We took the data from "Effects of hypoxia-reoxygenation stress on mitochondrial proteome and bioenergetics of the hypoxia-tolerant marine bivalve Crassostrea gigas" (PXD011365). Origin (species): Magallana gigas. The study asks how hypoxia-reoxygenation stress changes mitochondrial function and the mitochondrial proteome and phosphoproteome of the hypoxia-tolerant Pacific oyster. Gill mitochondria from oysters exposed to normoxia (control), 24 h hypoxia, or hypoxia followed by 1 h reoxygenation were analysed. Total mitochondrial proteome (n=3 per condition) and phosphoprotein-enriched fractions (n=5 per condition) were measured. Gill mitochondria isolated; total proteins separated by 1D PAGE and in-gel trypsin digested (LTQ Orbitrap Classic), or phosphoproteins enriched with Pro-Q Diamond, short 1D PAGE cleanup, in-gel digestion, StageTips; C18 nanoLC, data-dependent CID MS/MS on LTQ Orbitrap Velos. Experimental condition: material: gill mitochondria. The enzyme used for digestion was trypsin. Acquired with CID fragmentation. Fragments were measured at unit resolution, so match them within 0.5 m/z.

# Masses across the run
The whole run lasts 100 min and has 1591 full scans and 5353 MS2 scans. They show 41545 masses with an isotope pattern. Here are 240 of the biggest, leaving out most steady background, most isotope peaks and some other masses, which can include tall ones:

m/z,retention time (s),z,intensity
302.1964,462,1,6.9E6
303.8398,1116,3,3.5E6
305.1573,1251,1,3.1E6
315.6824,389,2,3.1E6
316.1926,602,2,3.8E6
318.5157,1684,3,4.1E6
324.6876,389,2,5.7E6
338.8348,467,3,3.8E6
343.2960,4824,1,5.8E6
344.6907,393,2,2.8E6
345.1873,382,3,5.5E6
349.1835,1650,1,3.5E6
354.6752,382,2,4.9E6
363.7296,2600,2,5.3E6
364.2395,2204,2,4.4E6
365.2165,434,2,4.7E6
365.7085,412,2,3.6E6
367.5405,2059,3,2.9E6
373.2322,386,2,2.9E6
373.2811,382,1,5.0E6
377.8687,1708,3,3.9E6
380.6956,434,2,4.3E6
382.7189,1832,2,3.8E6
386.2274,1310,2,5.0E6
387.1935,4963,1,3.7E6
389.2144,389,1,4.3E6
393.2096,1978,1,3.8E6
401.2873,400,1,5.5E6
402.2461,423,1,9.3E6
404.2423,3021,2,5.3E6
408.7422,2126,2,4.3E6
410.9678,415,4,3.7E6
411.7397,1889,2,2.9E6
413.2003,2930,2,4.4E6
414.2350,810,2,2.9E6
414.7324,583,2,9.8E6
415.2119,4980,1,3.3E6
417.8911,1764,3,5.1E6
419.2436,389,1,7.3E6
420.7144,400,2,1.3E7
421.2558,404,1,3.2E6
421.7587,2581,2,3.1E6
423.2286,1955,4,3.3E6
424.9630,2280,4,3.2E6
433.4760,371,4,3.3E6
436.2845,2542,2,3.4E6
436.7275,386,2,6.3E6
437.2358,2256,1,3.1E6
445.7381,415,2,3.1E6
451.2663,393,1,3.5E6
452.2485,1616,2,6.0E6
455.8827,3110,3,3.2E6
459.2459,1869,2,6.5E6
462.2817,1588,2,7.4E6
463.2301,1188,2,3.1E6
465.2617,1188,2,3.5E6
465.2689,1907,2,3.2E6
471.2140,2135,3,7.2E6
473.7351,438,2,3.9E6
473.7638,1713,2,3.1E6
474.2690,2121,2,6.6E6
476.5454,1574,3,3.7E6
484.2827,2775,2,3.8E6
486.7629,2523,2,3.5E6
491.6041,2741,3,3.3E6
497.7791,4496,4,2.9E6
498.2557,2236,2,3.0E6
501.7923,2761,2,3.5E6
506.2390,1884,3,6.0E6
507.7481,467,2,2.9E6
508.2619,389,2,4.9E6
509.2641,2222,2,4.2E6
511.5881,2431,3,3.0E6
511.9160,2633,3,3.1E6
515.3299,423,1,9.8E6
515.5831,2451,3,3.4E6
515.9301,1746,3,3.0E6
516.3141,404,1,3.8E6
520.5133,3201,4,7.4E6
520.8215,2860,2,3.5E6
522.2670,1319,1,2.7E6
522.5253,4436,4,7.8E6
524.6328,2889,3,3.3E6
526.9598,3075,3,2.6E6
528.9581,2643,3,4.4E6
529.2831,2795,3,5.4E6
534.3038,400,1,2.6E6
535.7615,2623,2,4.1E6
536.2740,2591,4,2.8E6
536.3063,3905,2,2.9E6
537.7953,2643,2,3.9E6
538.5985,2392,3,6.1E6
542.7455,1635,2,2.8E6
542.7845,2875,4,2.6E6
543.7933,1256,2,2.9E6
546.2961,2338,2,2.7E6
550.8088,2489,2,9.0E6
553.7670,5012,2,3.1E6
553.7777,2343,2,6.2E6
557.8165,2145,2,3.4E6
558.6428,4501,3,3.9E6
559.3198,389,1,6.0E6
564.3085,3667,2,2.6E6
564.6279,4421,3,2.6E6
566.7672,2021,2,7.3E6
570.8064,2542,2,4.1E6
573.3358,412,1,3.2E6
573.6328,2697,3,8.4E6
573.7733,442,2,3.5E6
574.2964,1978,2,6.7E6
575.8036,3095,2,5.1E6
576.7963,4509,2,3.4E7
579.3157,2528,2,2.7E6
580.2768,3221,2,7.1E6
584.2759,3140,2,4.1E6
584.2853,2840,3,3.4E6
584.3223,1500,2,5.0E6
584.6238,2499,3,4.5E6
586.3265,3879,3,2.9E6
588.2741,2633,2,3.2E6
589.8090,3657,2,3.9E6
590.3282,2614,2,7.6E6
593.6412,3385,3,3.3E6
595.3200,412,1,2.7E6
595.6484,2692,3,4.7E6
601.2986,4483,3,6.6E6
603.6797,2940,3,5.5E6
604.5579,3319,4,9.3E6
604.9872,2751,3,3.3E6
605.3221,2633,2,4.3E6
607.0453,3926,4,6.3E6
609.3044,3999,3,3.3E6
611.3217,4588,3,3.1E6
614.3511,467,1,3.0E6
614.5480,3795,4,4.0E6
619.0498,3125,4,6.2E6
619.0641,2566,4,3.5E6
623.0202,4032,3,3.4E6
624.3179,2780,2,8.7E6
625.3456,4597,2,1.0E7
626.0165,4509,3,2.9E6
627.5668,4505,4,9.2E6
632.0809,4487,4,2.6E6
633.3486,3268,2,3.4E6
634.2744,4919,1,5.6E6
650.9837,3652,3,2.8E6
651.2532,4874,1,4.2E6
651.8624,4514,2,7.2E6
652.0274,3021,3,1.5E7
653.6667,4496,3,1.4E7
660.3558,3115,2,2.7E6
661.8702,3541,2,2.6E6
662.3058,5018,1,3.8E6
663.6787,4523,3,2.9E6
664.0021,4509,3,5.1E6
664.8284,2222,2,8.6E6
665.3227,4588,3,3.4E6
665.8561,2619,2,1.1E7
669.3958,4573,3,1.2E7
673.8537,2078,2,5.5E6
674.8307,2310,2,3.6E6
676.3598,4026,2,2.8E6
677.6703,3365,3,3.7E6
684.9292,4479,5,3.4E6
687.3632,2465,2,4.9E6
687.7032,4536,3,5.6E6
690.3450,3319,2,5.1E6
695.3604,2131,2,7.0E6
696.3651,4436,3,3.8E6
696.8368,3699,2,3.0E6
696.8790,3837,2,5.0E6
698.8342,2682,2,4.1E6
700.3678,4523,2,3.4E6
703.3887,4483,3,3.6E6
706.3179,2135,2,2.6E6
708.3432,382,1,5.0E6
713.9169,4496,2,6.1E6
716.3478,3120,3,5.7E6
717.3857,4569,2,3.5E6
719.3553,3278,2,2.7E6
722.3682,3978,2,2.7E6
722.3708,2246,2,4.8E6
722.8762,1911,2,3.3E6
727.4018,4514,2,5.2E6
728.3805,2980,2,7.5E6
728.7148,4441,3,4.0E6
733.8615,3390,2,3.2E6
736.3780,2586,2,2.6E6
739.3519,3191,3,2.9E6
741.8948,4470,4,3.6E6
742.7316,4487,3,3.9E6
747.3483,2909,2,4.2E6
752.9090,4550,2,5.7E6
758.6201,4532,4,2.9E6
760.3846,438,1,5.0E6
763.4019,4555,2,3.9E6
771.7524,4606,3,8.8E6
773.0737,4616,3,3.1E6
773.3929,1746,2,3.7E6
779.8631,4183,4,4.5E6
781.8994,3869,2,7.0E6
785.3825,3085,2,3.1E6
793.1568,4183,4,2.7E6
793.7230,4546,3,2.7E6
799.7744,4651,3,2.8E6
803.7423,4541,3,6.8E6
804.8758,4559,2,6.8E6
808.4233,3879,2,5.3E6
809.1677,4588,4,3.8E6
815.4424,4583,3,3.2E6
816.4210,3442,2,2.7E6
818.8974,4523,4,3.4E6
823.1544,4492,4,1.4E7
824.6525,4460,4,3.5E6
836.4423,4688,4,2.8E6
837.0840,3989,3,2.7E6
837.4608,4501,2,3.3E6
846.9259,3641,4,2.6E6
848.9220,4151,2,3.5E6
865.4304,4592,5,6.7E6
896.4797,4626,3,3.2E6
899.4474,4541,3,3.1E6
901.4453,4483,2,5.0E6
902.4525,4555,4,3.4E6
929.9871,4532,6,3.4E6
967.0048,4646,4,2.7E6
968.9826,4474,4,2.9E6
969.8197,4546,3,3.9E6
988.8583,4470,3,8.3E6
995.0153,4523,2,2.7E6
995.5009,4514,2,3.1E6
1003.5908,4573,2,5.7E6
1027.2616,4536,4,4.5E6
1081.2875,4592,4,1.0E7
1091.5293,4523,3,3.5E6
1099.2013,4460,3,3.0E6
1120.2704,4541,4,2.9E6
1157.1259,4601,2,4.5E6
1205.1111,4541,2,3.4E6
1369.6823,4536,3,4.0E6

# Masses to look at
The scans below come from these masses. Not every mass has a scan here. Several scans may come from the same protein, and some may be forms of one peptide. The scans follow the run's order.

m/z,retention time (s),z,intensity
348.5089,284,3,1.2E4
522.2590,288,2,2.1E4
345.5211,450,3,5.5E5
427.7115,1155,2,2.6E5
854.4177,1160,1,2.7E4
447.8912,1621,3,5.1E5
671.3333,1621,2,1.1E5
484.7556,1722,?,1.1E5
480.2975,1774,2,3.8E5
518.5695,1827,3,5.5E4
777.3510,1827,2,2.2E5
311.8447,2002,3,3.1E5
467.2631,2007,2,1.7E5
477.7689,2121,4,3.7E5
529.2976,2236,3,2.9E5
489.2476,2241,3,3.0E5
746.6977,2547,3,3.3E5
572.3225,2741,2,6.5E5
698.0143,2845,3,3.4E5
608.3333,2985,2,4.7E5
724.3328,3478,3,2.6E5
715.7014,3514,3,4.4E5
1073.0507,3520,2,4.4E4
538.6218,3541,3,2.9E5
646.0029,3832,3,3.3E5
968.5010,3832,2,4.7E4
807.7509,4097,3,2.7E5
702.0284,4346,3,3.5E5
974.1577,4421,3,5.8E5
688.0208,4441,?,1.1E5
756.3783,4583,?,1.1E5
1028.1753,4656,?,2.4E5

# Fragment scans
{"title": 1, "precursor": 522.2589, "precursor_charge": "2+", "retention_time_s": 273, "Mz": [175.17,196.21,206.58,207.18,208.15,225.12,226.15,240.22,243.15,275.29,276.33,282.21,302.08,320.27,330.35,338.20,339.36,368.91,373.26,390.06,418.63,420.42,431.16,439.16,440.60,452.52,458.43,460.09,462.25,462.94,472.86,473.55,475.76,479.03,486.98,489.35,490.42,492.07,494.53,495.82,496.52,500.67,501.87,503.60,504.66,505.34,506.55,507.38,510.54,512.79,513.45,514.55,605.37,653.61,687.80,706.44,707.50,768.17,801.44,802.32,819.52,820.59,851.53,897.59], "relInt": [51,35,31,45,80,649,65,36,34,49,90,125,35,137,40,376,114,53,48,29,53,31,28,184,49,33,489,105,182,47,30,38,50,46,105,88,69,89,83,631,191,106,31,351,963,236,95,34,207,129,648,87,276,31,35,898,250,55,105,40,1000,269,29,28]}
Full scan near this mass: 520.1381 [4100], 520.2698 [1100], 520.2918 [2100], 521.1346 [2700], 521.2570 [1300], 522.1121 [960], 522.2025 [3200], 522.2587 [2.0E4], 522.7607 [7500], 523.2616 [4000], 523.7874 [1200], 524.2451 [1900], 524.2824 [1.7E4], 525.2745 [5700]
Sequences that fit: {"SHLTSQNEK": "almost certain"}
From: Coiled-coil domain-containing protein 40 (A0A8W8IM42, Magallana gigas)
Peak identities: 207.18 is b2-H2O, 225.12 is b2, 276.33 is y2, 320.27 is b3-H2O, 338.20 is b3, 373.26 is y3-NH3, 439.16 is b4, 513.45 is precursor-H2O++, 605.37 is y5, 706.44 is y6, 707.50 is y6 isotope, 801.44 is y7-H2O, 802.32 is y7-H2O isotope, 819.52 is y7, 820.59 is y7 isotope, 897.59 is b8

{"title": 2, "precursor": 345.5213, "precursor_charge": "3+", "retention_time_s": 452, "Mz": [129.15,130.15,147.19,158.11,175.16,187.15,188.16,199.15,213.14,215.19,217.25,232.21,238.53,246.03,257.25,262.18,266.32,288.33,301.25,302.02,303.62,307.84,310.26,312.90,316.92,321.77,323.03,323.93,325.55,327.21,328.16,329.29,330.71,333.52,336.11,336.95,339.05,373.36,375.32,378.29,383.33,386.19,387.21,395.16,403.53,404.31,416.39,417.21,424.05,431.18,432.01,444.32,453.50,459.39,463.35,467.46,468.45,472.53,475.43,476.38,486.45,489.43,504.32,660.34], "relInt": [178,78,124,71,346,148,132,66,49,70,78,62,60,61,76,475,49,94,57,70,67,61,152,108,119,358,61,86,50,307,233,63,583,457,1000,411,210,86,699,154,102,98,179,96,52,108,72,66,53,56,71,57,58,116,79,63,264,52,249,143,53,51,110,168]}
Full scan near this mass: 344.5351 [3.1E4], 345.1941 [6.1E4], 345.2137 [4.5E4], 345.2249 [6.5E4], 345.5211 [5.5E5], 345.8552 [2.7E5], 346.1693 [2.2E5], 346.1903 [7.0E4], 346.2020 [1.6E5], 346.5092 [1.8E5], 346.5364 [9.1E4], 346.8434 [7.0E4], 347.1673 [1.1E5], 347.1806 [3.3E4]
Sequences that fit: {"VKTDSELSR": "almost certain"}
From: NADH-ubiquinone oxidoreductase 75 kDa subunit, mitochondrial (CGI_10021398, K1RIT6, Magallana gigas)
Peak identities: 158.11 is y1-NH3, 175.16 is y1, 262.18 is y2, 266.32 is b5++, 301.25 is a3, 321.77 is b6-H2O++, 330.71 is b6++, 375.32 is y3, 378.29 is b7-H2O++, 387.21 is b7++, 404.31 is y7++, 444.32 is b4, 459.39 is y8-H2O++, 468.45 is y8++, 504.32 is y4, 660.34 is b6

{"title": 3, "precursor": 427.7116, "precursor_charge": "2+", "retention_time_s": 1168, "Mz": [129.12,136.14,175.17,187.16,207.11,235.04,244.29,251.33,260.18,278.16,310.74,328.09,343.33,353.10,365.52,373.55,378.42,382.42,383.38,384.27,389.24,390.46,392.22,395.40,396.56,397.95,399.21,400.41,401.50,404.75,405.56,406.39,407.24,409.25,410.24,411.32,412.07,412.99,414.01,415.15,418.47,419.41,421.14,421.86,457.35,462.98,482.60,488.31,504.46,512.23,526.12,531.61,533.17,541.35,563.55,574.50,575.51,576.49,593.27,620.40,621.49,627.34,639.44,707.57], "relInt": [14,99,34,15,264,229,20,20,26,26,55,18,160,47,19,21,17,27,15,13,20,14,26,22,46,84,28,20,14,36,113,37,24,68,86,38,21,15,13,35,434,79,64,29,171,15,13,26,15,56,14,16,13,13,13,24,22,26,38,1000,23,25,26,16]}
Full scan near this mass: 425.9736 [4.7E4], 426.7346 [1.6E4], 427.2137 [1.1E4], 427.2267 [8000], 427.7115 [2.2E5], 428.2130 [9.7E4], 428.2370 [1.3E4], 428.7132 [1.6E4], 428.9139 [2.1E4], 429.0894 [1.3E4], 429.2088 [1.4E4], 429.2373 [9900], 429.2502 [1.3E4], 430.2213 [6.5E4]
Sequences that fit: {"AYYNPAR": "highly likely"}
From: Membrane metallo-endopeptidase-like 1 (CGI_10019674, K1PMQ8, Magallana gigas)
Peak identities: 136.14 is imm. Y, 175.17 is y1, 207.11 is a2, 235.04 is b2, 310.74 is y5++, 343.33 is y3, 392.22 is y6++, 418.47 is precursor-H2O++, 457.35 is y4, 512.23 is b4, 620.40 is y5, 621.49 is y5 isotope

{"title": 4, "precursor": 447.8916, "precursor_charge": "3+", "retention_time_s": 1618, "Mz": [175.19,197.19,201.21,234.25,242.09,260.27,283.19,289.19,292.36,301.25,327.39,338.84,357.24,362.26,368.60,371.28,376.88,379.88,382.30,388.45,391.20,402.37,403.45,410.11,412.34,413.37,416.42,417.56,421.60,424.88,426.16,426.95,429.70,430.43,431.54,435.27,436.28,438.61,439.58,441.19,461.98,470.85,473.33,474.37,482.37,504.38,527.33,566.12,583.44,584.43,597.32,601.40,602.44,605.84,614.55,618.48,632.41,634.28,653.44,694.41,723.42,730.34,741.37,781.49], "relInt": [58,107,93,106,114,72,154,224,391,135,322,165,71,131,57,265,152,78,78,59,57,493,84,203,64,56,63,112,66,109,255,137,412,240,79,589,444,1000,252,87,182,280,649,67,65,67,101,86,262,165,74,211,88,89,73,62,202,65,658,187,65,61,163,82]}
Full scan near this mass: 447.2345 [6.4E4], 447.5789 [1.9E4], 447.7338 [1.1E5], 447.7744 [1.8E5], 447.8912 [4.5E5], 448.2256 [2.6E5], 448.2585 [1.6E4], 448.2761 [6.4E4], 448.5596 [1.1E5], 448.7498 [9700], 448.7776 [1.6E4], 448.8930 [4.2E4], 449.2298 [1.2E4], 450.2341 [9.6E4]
Sequences that fit: {"MLHETEQALNR": "almost certain"}
From: Coiled-coil domain-containing protein 40 (A0A8W8IM42, Magallana gigas)
Peak identities: 175.19 is y1, 289.19 is y2, 301.25 is y5++, 362.26 is b6-H2O++, 371.28 is b6++, 382.30 is b3, 402.37 is y3, 403.45 is y3 isotope, 416.42 is y7++, 435.27 is b7++, 470.85 is b8++, 473.33 is y4, 474.37 is y4 isotope, 527.33 is b9++, 601.40 is y5, 602.44 is y5 isotope, 605.84 is y10++, 723.42 is b6-H2O, 730.34 is y6, 741.37 is b6

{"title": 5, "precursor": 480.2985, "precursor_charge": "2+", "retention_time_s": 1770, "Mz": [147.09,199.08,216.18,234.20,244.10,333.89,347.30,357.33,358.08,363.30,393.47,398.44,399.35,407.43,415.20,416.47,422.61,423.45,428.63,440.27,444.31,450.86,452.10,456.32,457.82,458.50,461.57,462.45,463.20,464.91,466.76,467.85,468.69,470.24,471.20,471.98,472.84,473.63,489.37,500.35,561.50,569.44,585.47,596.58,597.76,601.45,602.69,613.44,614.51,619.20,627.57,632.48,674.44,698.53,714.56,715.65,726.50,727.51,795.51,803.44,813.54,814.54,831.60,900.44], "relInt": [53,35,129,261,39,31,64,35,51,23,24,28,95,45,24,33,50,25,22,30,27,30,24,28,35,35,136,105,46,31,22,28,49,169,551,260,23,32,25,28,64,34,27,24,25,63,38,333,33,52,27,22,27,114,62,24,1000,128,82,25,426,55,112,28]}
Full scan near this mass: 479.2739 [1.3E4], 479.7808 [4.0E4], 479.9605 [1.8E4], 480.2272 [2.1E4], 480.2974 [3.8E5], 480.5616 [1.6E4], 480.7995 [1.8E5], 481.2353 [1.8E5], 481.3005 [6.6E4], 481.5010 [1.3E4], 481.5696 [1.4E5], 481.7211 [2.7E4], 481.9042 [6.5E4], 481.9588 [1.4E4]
Sequences that fit: {"RLETLISK": "almost certain"}
From: Coiled-coil domain-containing protein 40 (A0A8W8IM42, Magallana gigas)
Peak identities: 147.09 is y1, 216.18 is y2-H2O, 234.20 is y2, 347.30 is y3, 399.35 is b3, 471.20 is precursor-H2O++, 500.35 is b4, 561.50 is y5, 585.47 is a5, 613.44 is b5, 614.51 is b5 isotope, 698.53 is a6, 726.50 is b6, 727.51 is b6 isotope, 795.51 is b7-H2O, 813.54 is b7, 814.54 is b7 isotope

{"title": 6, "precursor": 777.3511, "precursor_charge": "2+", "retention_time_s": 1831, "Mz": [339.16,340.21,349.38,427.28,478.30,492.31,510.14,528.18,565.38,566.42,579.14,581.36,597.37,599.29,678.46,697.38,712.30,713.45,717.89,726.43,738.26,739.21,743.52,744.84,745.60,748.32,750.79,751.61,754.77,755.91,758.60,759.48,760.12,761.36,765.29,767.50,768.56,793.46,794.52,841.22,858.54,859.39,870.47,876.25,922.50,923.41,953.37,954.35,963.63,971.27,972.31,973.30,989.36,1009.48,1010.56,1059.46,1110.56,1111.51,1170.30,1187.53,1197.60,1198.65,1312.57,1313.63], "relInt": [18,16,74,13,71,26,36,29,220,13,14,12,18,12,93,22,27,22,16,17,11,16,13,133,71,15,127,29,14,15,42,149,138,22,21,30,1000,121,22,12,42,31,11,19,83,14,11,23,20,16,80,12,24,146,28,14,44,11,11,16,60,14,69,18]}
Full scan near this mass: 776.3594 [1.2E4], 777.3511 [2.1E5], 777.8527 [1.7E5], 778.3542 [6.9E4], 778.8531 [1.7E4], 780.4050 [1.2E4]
Sequences that fit: {"QLDSTSEDLSESSR": "almost certain"}
From: Testis-specific gene 10 protein (CGI_10015025, K1PGZ1, Magallana gigas)
Peak identities: 349.38 is y3, 478.30 is y4, 528.18 is b5-NH3, 565.38 is y5, 566.42 is y5 isotope, 678.46 is y6, 768.56 is precursor-H2O++, 793.46 is y7, 794.52 is y7 isotope, 858.54 is b8-H2O, 922.50 is y8, 923.41 is y8 isotope, 1009.48 is y9, 1010.56 is y9 isotope, 1110.56 is y10, 1111.51 is y10 isotope, 1197.60 is y11, 1198.65 is y11 isotope, 1312.57 is y12, 1313.63 is y12 isotope

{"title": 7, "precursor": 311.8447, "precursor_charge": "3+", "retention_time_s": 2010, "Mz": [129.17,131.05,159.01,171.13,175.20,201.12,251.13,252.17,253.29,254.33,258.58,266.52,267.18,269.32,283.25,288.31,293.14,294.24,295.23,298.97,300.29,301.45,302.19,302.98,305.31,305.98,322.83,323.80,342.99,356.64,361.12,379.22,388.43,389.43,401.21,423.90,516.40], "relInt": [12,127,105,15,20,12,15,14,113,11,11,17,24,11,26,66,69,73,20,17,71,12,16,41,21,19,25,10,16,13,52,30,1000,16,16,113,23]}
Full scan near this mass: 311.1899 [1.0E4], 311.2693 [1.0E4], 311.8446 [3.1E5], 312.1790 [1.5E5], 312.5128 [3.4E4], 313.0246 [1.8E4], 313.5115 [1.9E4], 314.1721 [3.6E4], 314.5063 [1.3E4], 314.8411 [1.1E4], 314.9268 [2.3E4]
Sequences that fit: {"SAMKDLLR": "almost certain"}
From: Membrane metallo-endopeptidase-like 1 (CGI_10019674, K1PMQ8, Magallana gigas)
Peak identities: 131.05 is a2, 159.01 is b2, 253.29 is y6-H2O+++, 267.18 is b5++, 288.31 is y2, 322.83 is y5++, 388.43 is y6++, 423.90 is y7++, 516.40 is y4

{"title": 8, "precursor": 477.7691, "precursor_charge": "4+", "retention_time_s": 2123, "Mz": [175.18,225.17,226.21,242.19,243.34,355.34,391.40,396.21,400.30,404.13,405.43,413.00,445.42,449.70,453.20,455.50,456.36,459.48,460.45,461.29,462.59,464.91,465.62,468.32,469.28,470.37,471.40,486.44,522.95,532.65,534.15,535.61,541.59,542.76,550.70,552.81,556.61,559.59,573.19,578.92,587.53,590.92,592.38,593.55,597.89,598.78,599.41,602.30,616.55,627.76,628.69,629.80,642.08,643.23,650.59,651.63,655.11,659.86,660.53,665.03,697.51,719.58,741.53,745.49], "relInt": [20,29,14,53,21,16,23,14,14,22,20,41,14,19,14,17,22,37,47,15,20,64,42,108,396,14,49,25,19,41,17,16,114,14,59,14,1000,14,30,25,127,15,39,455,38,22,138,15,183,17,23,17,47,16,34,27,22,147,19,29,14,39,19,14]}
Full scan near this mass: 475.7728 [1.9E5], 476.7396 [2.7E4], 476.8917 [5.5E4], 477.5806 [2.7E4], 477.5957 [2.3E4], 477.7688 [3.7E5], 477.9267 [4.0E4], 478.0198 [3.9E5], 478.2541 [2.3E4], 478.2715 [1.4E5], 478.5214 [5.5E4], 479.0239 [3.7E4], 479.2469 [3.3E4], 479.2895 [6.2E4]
Sequences that fit: {"LQTKENLQELPKPVDR": "almost certain"}
From: Membrane metallo-endopeptidase-like 1 (CGI_10019674, K1PMQ8, Magallana gigas)
Peak identities: 175.18 is y1, 225.17 is b2-NH3, 242.19 is b2, 468.32 is y4-H2O or y8-H2O++, 471.40 is b4, 486.44 is y4, 541.59 is y9++, 556.61 is y14+++, 597.89 is y10++, 599.41 is b10++, 655.11 is y11++, 719.58 is y12++

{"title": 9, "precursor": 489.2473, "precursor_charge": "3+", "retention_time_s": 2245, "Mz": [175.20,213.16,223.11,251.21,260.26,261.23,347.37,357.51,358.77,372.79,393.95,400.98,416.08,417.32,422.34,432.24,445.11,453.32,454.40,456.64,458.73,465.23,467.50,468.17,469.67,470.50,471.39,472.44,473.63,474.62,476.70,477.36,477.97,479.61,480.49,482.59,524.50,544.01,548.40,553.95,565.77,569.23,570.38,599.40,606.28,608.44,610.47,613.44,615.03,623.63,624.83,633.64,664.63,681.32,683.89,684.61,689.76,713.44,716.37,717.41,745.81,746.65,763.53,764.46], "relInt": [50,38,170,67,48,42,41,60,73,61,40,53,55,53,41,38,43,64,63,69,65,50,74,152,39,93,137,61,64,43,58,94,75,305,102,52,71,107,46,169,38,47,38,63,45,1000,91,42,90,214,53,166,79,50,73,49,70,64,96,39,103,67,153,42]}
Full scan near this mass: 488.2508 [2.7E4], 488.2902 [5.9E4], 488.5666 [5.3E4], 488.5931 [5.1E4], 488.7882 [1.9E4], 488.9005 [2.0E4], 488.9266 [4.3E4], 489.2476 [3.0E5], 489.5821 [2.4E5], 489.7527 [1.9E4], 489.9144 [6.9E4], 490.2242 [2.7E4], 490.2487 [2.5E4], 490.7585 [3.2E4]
Sequences that fit: {"SYEDQVKEQALR": "almost certain"}
From: Testis-specific gene 10 protein (CGI_10015025, K1PGZ1, Magallana gigas)
Peak identities: 175.20 is y1, 223.11 is a2, 251.21 is b2, 477.36 is y8-H2O++ or b4-H2O, 544.01 is y9++, 608.44 is y10++

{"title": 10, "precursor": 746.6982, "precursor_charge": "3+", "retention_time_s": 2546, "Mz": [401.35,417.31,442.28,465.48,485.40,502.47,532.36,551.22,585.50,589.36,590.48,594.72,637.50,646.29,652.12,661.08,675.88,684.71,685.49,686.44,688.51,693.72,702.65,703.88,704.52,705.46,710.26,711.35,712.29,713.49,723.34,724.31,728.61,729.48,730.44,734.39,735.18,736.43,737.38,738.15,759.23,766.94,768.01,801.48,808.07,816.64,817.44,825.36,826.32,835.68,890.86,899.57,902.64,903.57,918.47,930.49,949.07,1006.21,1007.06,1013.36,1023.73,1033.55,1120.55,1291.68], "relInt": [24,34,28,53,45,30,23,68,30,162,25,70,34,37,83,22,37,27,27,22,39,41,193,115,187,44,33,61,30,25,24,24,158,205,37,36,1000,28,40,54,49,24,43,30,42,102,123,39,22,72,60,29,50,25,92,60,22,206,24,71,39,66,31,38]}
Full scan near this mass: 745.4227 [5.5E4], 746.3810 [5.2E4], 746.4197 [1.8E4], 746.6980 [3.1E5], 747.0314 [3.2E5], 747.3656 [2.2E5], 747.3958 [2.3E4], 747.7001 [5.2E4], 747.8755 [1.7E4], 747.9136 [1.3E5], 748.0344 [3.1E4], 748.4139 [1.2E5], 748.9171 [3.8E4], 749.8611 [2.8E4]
Sequences that fit: {"QVNVQHLQGNSDTLDGDIER": "almost certain"}
From: Coiled-coil domain-containing protein 40 (A0A8W8IM42, Magallana gigas)
Peak identities: 417.31 is y3, 532.36 is y4, 589.36 is y5, 590.48 is y5 isotope, 646.29 is y12++, 652.12 is b12-H2O++, 702.65 is b13-H2O++, 711.35 is b13++, 766.94 is y14++, 768.01 is b14++, 801.48 is b7-H2O, 816.64 is b15-H2O++, 817.44 is y7, 899.57 is y16++, 918.47 is y8, 930.49 is b8-NH3, 949.07 is y17++, 1006.21 is y18++, 1033.55 is y9, 1120.55 is y10, 1291.68 is y12

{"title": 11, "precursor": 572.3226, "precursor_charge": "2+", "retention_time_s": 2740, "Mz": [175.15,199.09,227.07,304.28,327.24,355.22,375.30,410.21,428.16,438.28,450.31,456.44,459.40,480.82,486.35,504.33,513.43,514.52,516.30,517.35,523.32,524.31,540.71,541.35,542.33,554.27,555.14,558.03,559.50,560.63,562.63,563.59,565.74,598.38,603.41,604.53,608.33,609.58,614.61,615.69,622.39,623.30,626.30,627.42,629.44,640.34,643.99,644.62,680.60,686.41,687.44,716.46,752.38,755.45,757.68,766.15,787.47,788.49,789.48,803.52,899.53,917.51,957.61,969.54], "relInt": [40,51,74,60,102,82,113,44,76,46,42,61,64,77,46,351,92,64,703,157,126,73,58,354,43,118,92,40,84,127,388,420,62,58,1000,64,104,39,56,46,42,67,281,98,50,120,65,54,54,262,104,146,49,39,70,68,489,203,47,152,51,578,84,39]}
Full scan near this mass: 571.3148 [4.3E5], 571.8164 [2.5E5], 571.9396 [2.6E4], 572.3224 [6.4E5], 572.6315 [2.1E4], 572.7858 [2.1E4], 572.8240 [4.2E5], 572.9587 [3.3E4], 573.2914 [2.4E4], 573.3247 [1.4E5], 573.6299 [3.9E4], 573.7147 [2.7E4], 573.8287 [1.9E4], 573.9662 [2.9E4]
Sequences that fit: {"LLNSLVEAER": "almost certain"}
From: Coiled-coil domain-containing protein 40 (A0A8W8IM42, Magallana gigas)
Peak identities: 175.15 is y1, 304.28 is y2, 375.30 is y3, 459.40 is y8++, 486.35 is y4-H2O, 504.33 is y4, 513.43 is a5, 523.32 is b5-H2O, 541.35 is b5, 542.33 is b5 isotope, 563.59 is precursor-H2O++, 603.41 is y5, 604.53 is y5 isotope, 622.39 is b6-H2O, 640.34 is b6, 716.46 is y6, 803.52 is y7, 899.53 is y8-H2O, 917.51 is y8, 969.54 is b9

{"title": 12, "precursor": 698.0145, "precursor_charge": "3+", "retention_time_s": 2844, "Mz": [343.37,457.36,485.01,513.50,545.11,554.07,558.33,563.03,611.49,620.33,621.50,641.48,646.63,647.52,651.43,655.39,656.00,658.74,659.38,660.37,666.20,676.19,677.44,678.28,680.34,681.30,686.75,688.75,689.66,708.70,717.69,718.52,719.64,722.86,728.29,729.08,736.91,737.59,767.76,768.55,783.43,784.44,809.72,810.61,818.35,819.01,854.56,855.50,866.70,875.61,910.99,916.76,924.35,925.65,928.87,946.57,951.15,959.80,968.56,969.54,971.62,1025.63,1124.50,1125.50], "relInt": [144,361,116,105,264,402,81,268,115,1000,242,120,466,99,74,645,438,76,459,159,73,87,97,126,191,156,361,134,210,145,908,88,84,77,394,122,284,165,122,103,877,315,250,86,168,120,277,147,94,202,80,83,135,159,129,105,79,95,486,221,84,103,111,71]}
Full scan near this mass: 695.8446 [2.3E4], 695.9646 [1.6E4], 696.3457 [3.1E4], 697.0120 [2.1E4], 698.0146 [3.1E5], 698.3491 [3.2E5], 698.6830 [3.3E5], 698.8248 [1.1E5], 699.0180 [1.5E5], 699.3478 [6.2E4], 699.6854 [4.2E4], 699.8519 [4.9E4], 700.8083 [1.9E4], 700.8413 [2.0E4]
Sequences that fit: {"NKWETPPATVNAYYNPAR": "almost certain"}
From: Membrane metallo-endopeptidase-like 1 (CGI_10019674, K1PMQ8, Magallana gigas)
Peak identities: 343.37 is y3, 457.36 is y4, 485.01 is y8++, 513.50 is b9++, 554.07 is b10-H2O++, 558.33 is b4, 563.03 is b10++, 620.33 is y5 or y11++, 646.63 is b12-H2O++, 655.39 is b12++, 659.38 is b5, 660.37 is b5 isotope, 717.69 is y13++, 736.91 is b13++, 783.43 is y6, 784.44 is y6 isotope, 854.56 is y7, 855.50 is y7 isotope, 875.61 is b15++, 925.65 is y16++, 959.80 is b17++, 968.56 is y8, 969.54 is y8 isotope, 1025.63 is b9

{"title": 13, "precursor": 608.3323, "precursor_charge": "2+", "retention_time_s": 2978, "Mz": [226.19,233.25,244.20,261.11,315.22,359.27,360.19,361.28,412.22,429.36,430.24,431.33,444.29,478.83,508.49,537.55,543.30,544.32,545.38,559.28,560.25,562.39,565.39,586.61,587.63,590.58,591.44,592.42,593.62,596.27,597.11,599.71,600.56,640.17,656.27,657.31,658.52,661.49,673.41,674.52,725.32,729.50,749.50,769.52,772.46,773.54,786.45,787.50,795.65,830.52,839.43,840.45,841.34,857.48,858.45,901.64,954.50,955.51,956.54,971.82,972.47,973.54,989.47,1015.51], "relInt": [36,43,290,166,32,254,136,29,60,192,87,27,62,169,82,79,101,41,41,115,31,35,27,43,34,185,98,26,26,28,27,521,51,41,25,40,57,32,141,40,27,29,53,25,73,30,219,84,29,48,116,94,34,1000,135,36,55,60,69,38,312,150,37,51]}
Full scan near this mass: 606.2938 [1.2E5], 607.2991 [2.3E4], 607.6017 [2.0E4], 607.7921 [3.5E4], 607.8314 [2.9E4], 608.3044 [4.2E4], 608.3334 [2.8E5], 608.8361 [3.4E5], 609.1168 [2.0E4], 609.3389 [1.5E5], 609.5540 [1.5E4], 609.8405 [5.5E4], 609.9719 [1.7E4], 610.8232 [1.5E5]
Sequences that fit: {"AASSLLNSIDPK": "highly likely"}
From: Membrane metallo-endopeptidase-like 1 (CGI_10019674, K1PMQ8, Magallana gigas)
Peak identities: 226.19 is y2-H2O, 244.20 is y2, 359.27 is y3, 412.22 is b5-H2O, 430.24 is b5, 431.33 is b5 isotope, 543.30 is b6, 544.32 is b6 isotope, 559.28 is y5, 560.25 is y5 isotope, 599.71 is precursor-H2O++, 657.31 is b7, 673.41 is y6, 674.52 is y6 isotope, 769.52 is y7-NH3, 786.45 is y7, 787.50 is y7 isotope, 839.43 is b9-H2O, 857.48 is b9, 858.45 is b9 isotope, 954.50 is b10-H2O, 955.51 is b10-NH3, 972.47 is b10, 973.54 is b10 isotope

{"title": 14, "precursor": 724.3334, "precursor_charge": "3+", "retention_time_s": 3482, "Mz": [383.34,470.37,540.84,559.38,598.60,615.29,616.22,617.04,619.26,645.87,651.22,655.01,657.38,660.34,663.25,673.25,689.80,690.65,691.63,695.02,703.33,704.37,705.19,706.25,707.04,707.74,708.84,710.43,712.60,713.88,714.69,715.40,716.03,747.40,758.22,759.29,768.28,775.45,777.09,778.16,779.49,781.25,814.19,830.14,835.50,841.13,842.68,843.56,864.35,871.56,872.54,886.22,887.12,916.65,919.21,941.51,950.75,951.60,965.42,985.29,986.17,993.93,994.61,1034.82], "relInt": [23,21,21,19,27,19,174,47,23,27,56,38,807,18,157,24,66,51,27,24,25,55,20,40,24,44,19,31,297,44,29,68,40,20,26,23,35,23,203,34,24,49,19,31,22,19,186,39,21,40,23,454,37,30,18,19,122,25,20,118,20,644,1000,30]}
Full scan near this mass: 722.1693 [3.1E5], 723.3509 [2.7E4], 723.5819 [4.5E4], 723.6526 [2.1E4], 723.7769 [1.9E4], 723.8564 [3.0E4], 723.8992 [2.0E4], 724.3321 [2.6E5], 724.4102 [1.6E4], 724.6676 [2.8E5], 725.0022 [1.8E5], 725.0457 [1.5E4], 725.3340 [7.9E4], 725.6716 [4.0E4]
Sequences that fit: {"ALSESMEDLDYEDELAGKR": "almost certain"}
From: Ankyrin-2 (CGI_10019530, K1Q086, Magallana gigas)
Peak identities: 540.84 is y9++, 619.26 is b6, 655.01 is y11++, 663.25 is y17+++, 673.25 is y6, 712.60 is y12++, 777.09 is y13++, 842.68 is y14++, 886.22 is y15++, 950.75 is y16++, 985.29 is y17-H2O++ or y17-NH3++, 993.93 is y17++

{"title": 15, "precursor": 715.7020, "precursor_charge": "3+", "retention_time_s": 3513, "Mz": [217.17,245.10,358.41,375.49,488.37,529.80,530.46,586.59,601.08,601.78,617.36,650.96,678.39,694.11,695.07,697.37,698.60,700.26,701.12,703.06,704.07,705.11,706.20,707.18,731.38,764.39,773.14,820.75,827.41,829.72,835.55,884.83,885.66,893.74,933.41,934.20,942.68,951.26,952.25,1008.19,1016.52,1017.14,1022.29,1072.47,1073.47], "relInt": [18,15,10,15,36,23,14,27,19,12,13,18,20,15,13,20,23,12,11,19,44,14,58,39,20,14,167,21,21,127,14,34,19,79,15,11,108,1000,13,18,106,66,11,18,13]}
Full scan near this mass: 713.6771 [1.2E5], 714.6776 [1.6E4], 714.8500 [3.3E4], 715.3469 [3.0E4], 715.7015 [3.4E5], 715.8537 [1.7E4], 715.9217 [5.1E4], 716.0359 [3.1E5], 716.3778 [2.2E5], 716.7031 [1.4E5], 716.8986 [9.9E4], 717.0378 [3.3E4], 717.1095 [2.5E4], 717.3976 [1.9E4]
Sequences that fit: {"IMDQLDEEIAQKNEIISR": "almost certain"}
From: Coiled-coil domain-containing protein 40 (A0A8W8IM42, Magallana gigas)
Peak identities: 529.80 is y9++, 586.59 is y10++, 731.38 is y6, 773.14 is y13++, 827.41 is b7-H2O, 829.72 is y14++ or b14++, 893.74 is y15++, 942.68 is b16++, 951.26 is y16++, 1016.52 is y17++

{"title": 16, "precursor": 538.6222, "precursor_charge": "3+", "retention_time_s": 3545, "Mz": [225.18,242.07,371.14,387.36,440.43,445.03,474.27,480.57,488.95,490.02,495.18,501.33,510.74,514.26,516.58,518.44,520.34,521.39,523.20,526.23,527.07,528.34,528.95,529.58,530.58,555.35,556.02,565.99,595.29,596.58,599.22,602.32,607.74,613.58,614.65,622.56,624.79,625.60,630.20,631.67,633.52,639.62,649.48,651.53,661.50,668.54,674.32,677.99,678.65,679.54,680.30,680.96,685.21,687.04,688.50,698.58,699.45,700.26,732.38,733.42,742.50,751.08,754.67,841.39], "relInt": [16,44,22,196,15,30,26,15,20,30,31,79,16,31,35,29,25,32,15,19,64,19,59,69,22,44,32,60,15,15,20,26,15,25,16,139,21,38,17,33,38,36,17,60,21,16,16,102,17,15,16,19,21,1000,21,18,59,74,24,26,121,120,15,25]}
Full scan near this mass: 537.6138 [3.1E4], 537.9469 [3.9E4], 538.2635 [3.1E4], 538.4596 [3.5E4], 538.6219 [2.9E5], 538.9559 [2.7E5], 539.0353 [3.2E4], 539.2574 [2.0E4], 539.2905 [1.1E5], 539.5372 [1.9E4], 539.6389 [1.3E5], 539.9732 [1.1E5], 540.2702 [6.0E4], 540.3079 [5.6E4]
Sequences that fit: {"IQELELDLRDVDR": "almost certain"}
From: Testis-specific gene 10 protein (CGI_10015025, K1PGZ1, Magallana gigas)
Peak identities: 242.07 is b2, 387.36 is y6++, 565.99 is y9++, 622.56 is y10++, 677.99 is y11-H2O++, 687.04 is y11++, 751.08 is y12++, 841.39 is b7

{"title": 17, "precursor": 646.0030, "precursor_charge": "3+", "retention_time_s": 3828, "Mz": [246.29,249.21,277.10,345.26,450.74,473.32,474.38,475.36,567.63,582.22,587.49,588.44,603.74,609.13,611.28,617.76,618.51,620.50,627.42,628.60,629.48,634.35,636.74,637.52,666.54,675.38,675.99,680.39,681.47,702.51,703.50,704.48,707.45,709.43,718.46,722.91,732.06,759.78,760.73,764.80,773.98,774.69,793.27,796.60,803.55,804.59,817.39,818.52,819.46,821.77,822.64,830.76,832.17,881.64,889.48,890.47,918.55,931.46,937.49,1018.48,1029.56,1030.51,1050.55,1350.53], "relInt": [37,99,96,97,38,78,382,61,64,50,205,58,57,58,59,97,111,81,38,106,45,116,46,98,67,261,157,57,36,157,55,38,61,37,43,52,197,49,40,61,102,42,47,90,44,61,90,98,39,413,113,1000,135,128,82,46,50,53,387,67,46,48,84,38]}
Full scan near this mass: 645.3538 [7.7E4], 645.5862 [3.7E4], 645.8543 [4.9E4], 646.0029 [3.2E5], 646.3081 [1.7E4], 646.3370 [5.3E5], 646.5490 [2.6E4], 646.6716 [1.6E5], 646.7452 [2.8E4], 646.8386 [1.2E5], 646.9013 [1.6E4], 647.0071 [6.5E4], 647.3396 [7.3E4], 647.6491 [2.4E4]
Sequences that fit: {"YLLEKEIEDTDIEAVR": "almost certain"}
From: Membrane metallo-endopeptidase-like 1 (CGI_10019674, K1PMQ8, Magallana gigas)
Peak identities: 249.21 is a2, 345.26 is y3, 474.38 is y4, 475.36 is y4 isotope, 567.63 is b9++, 587.49 is y5, 588.44 is y5 isotope, 617.76 is b10++, 666.54 is b11-H2O++, 675.38 is b11++, 702.51 is y6, 703.50 is y6 isotope, 709.43 is y12++, 732.06 is b12++, 773.98 is y13++, 796.60 is b13++, 803.55 is y7, 821.77 is y14-H2O++, 830.76 is y14++, 832.17 is b14++, 881.64 is b15++, 889.48 is b7, 890.47 is b7 isotope, 918.55 is y8, 1029.56 is y9-H2O

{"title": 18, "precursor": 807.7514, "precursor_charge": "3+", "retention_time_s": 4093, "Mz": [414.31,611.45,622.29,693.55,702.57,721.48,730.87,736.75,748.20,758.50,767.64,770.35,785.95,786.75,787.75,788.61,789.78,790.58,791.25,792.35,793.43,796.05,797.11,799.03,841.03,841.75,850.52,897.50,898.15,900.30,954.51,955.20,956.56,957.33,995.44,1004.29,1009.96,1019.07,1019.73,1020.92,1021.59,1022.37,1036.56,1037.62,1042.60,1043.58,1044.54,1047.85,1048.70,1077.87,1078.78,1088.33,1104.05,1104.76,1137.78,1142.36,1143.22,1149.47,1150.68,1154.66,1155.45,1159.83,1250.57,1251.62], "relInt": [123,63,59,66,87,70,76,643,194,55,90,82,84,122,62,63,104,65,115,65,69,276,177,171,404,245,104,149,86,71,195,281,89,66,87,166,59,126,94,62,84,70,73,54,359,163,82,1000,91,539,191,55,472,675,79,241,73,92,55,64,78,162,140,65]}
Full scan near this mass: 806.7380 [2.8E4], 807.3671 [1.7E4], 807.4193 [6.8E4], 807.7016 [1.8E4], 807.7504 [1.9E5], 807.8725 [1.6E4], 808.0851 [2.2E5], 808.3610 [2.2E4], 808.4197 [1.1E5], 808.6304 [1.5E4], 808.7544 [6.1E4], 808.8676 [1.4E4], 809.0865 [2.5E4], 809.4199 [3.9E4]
Sequences that fit: {"LTLGENIADNGGLKESWLAYEK": "almost certain"}
From: Membrane metallo-endopeptidase-like 1 (CGI_10019674, K1PMQ8, Magallana gigas)
Peak identities: 611.45 is b6-NH3, 736.75 is y20+++, 748.20 is y13++, 770.35 is y21+++, 841.03 is y15++, 897.50 is y16++, 900.30 is b17++, 954.51 is y17++, 956.56 is b18++, 1009.96 is y18-H2O++, 1019.07 is y18++, 1047.85 is y19++, 1104.05 is y20++, 1154.66 is y21++, 1155.45 is b12

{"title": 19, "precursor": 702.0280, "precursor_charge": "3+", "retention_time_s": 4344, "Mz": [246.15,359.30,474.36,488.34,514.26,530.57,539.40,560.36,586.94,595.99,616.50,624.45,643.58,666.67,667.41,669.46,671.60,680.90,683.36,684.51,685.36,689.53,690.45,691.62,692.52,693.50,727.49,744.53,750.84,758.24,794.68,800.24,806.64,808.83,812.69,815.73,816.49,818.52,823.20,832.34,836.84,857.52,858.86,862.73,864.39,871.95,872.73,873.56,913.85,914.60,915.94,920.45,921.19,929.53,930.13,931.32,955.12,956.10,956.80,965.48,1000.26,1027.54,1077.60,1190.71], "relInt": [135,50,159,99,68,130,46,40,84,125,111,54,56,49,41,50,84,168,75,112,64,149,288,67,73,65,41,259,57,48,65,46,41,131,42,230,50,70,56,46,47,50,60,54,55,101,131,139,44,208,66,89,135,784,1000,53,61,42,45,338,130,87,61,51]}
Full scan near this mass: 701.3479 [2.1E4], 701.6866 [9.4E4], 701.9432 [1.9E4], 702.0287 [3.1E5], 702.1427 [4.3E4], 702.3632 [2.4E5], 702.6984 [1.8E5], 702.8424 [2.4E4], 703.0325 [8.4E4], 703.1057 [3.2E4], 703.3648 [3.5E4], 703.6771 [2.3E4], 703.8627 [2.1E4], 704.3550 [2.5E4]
Sequences that fit: {"EREDLGVDLYGIQQELAR": "almost certain"}
From: Coiled-coil domain-containing protein 40 (A0A8W8IM42, Magallana gigas)
Peak identities: 246.15 is y2, 359.30 is y3, 488.34 is y4, 530.57 is y9-H2O++ or b4, 539.40 is y9++, 586.94 is b10-H2O++ or y10-H2O++, 595.99 is y10++ or b10++, 616.50 is y5, 624.45 is b11++, 643.58 is b5, 680.90 is b12++, 683.36 is b6-NH3, 727.49 is y6-NH3, 744.53 is y6, 808.83 is b14++, 857.52 is y7, 873.56 is b15++, 914.60 is y8 or b8, 921.19 is b16-H2O++, 930.13 is b16++, 965.48 is b17++, 1027.54 is b9, 1077.60 is y9

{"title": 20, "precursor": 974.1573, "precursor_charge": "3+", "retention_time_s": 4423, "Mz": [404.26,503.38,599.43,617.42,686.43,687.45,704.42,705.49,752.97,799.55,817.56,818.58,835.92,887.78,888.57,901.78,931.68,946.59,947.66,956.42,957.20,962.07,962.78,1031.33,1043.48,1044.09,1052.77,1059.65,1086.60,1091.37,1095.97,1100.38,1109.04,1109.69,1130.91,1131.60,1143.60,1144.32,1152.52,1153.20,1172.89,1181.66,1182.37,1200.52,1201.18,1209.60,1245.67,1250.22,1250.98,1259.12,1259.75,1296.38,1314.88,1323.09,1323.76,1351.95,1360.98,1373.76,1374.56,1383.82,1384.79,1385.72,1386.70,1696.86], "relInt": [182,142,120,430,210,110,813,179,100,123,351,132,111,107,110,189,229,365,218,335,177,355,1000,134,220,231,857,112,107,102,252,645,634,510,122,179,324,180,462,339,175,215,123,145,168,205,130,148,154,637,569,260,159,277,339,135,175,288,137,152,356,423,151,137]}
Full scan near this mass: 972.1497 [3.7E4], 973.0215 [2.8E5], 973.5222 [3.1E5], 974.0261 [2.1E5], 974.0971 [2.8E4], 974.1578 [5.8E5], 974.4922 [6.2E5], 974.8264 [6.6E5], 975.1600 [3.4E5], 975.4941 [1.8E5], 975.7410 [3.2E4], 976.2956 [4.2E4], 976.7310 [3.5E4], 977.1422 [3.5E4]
Sequences that fit: {"SLETQTAEVENTISRDSLEISNVQTR": "almost certain"}
From: Coiled-coil domain-containing protein 40 (A0A8W8IM42, Magallana gigas)
Peak identities: 404.26 is y3, 503.38 is y4, 599.43 is y5-H2O, 617.42 is y5, 686.43 is y6-H2O, 687.45 is y6-H2O isotope, 704.42 is y6, 705.49 is y6 isotope, 799.55 is y7-H2O, 817.56 is y7, 818.58 is y7 isotope, 931.68 is b17++, 946.59 is y8, 947.66 is y8 isotope, 1031.33 is y18++, 1052.77 is b19++, 1059.65 is y9, 1095.97 is y19++, 1100.38 is b20-H2O++, 1109.04 is b20++, 1143.60 is b21-H2O++, 1152.52 is b21++, 1172.89 is y21-H2O++, 1181.66 is y21++, 1209.60 is b22++, 1245.67 is y22++, 1250.22 is b23-H2O++, 1259.12 is b23++, 1296.38 is y23++, 1323.09 is b24++, 1351.95 is y24-H2O++, 1360.98 is y24++, 1373.76 is b25++

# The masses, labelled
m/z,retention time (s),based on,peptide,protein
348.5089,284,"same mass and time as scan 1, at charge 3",SHLTSQNEK,Coiled-coil domain-containing protein 40 (A0A8W8IM42)
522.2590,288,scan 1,SHLTSQNEK,Coiled-coil domain-containing protein 40 (A0A8W8IM42)
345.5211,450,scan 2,VKTDSELSR,"NADH-ubiquinone oxidoreductase 75 kDa subunit, mitochondrial (K1RIT6)"
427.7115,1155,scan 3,AYYNPAR,Membrane metallo-endopeptidase-like 1 (K1PMQ8)
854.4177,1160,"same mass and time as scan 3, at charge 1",AYYNPAR,Membrane metallo-endopeptidase-like 1 (K1PMQ8)
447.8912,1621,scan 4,MLHETEQALNR,Coiled-coil domain-containing protein 40 (A0A8W8IM42)
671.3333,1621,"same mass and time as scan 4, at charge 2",MLHETEQALNR,Coiled-coil domain-containing protein 40 (A0A8W8IM42)
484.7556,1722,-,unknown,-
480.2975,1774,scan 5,RLETLISK,Coiled-coil domain-containing protein 40 (A0A8W8IM42)
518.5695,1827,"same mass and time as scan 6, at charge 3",QLDSTSEDLSESSR,Testis-specific gene 10 protein (K1PGZ1)
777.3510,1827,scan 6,QLDSTSEDLSESSR,Testis-specific gene 10 protein (K1PGZ1)
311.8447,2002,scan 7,SAMKDLLR,Membrane metallo-endopeptidase-like 1 (K1PMQ8)
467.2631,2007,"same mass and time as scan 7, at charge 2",SAMKDLLR,Membrane metallo-endopeptidase-like 1 (K1PMQ8)
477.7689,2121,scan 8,LQTKENLQELPKPVDR,Membrane metallo-endopeptidase-like 1 (K1PMQ8)
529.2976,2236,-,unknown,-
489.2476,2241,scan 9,SYEDQVKEQALR,Testis-specific gene 10 protein (K1PGZ1)
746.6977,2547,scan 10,QVNVQHLQGNSDTLDGDIER,Coiled-coil domain-containing protein 40 (A0A8W8IM42)
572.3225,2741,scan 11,LLNSLVEAER,Coiled-coil domain-containing protein 40 (A0A8W8IM42)
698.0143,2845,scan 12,NKWETPPATVNAYYNPAR,Membrane metallo-endopeptidase-like 1 (K1PMQ8)
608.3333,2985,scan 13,AASSLLNSIDPK,Membrane metallo-endopeptidase-like 1 (K1PMQ8)
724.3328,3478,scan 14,ALSESMEDLDYEDELAGKR,Ankyrin-2 (K1Q086)
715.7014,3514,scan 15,IMDQLDEEIAQKNEIISR,Coiled-coil domain-containing protein 40 (A0A8W8IM42)
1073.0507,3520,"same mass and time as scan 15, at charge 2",IMDQLDEEIAQKNEIISR,Coiled-coil domain-containing protein 40 (A0A8W8IM42)
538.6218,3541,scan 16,IQELELDLRDVDR,Testis-specific gene 10 protein (K1PGZ1)
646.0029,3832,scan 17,YLLEKEIEDTDIEAVR,Membrane metallo-endopeptidase-like 1 (K1PMQ8)
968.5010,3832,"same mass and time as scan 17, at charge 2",YLLEKEIEDTDIEAVR,Membrane metallo-endopeptidase-like 1 (K1PMQ8)
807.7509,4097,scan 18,LTLGENIADNGGLKESWLAYEK,Membrane metallo-endopeptidase-like 1 (K1PMQ8)
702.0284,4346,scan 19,EREDLGVDLYGIQQELAR,Coiled-coil domain-containing protein 40 (A0A8W8IM42)
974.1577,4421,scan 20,SLETQTAEVENTISRDSLEISNVQTR,Coiled-coil domain-containing protein 40 (A0A8W8IM42)
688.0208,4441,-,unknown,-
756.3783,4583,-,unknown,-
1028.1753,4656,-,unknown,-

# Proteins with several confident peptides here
- Scans 1, 4, 5, 10, 11, 15, 19 and 20: 8 peptides of Coiled-coil domain-containing protein 40 (A0A8W8IM42, Magallana gigas). These scans cover residues 252-260, 278-295, 544-554, 617-642, 649-666, 691-698, 851-860 and 989-1008 of its 1096 residues.
- Scans 3, 7, 8, 12, 13, 17 and 18: 7 peptides of Membrane metallo-endopeptidase-like 1 (CGI_10019674, K1PMQ8, Magallana gigas). These scans cover residues 96-107, 151-166, 467-474, 534-567 and 649-670 of its 817 residues.
- Scans 6, 9 and 16: 3 peptides of Testis-specific gene 10 protein (CGI_10015025, K1PGZ1, Magallana gigas). These scans cover residues 127-139, 526-537 and 684-697 of its 1074 residues.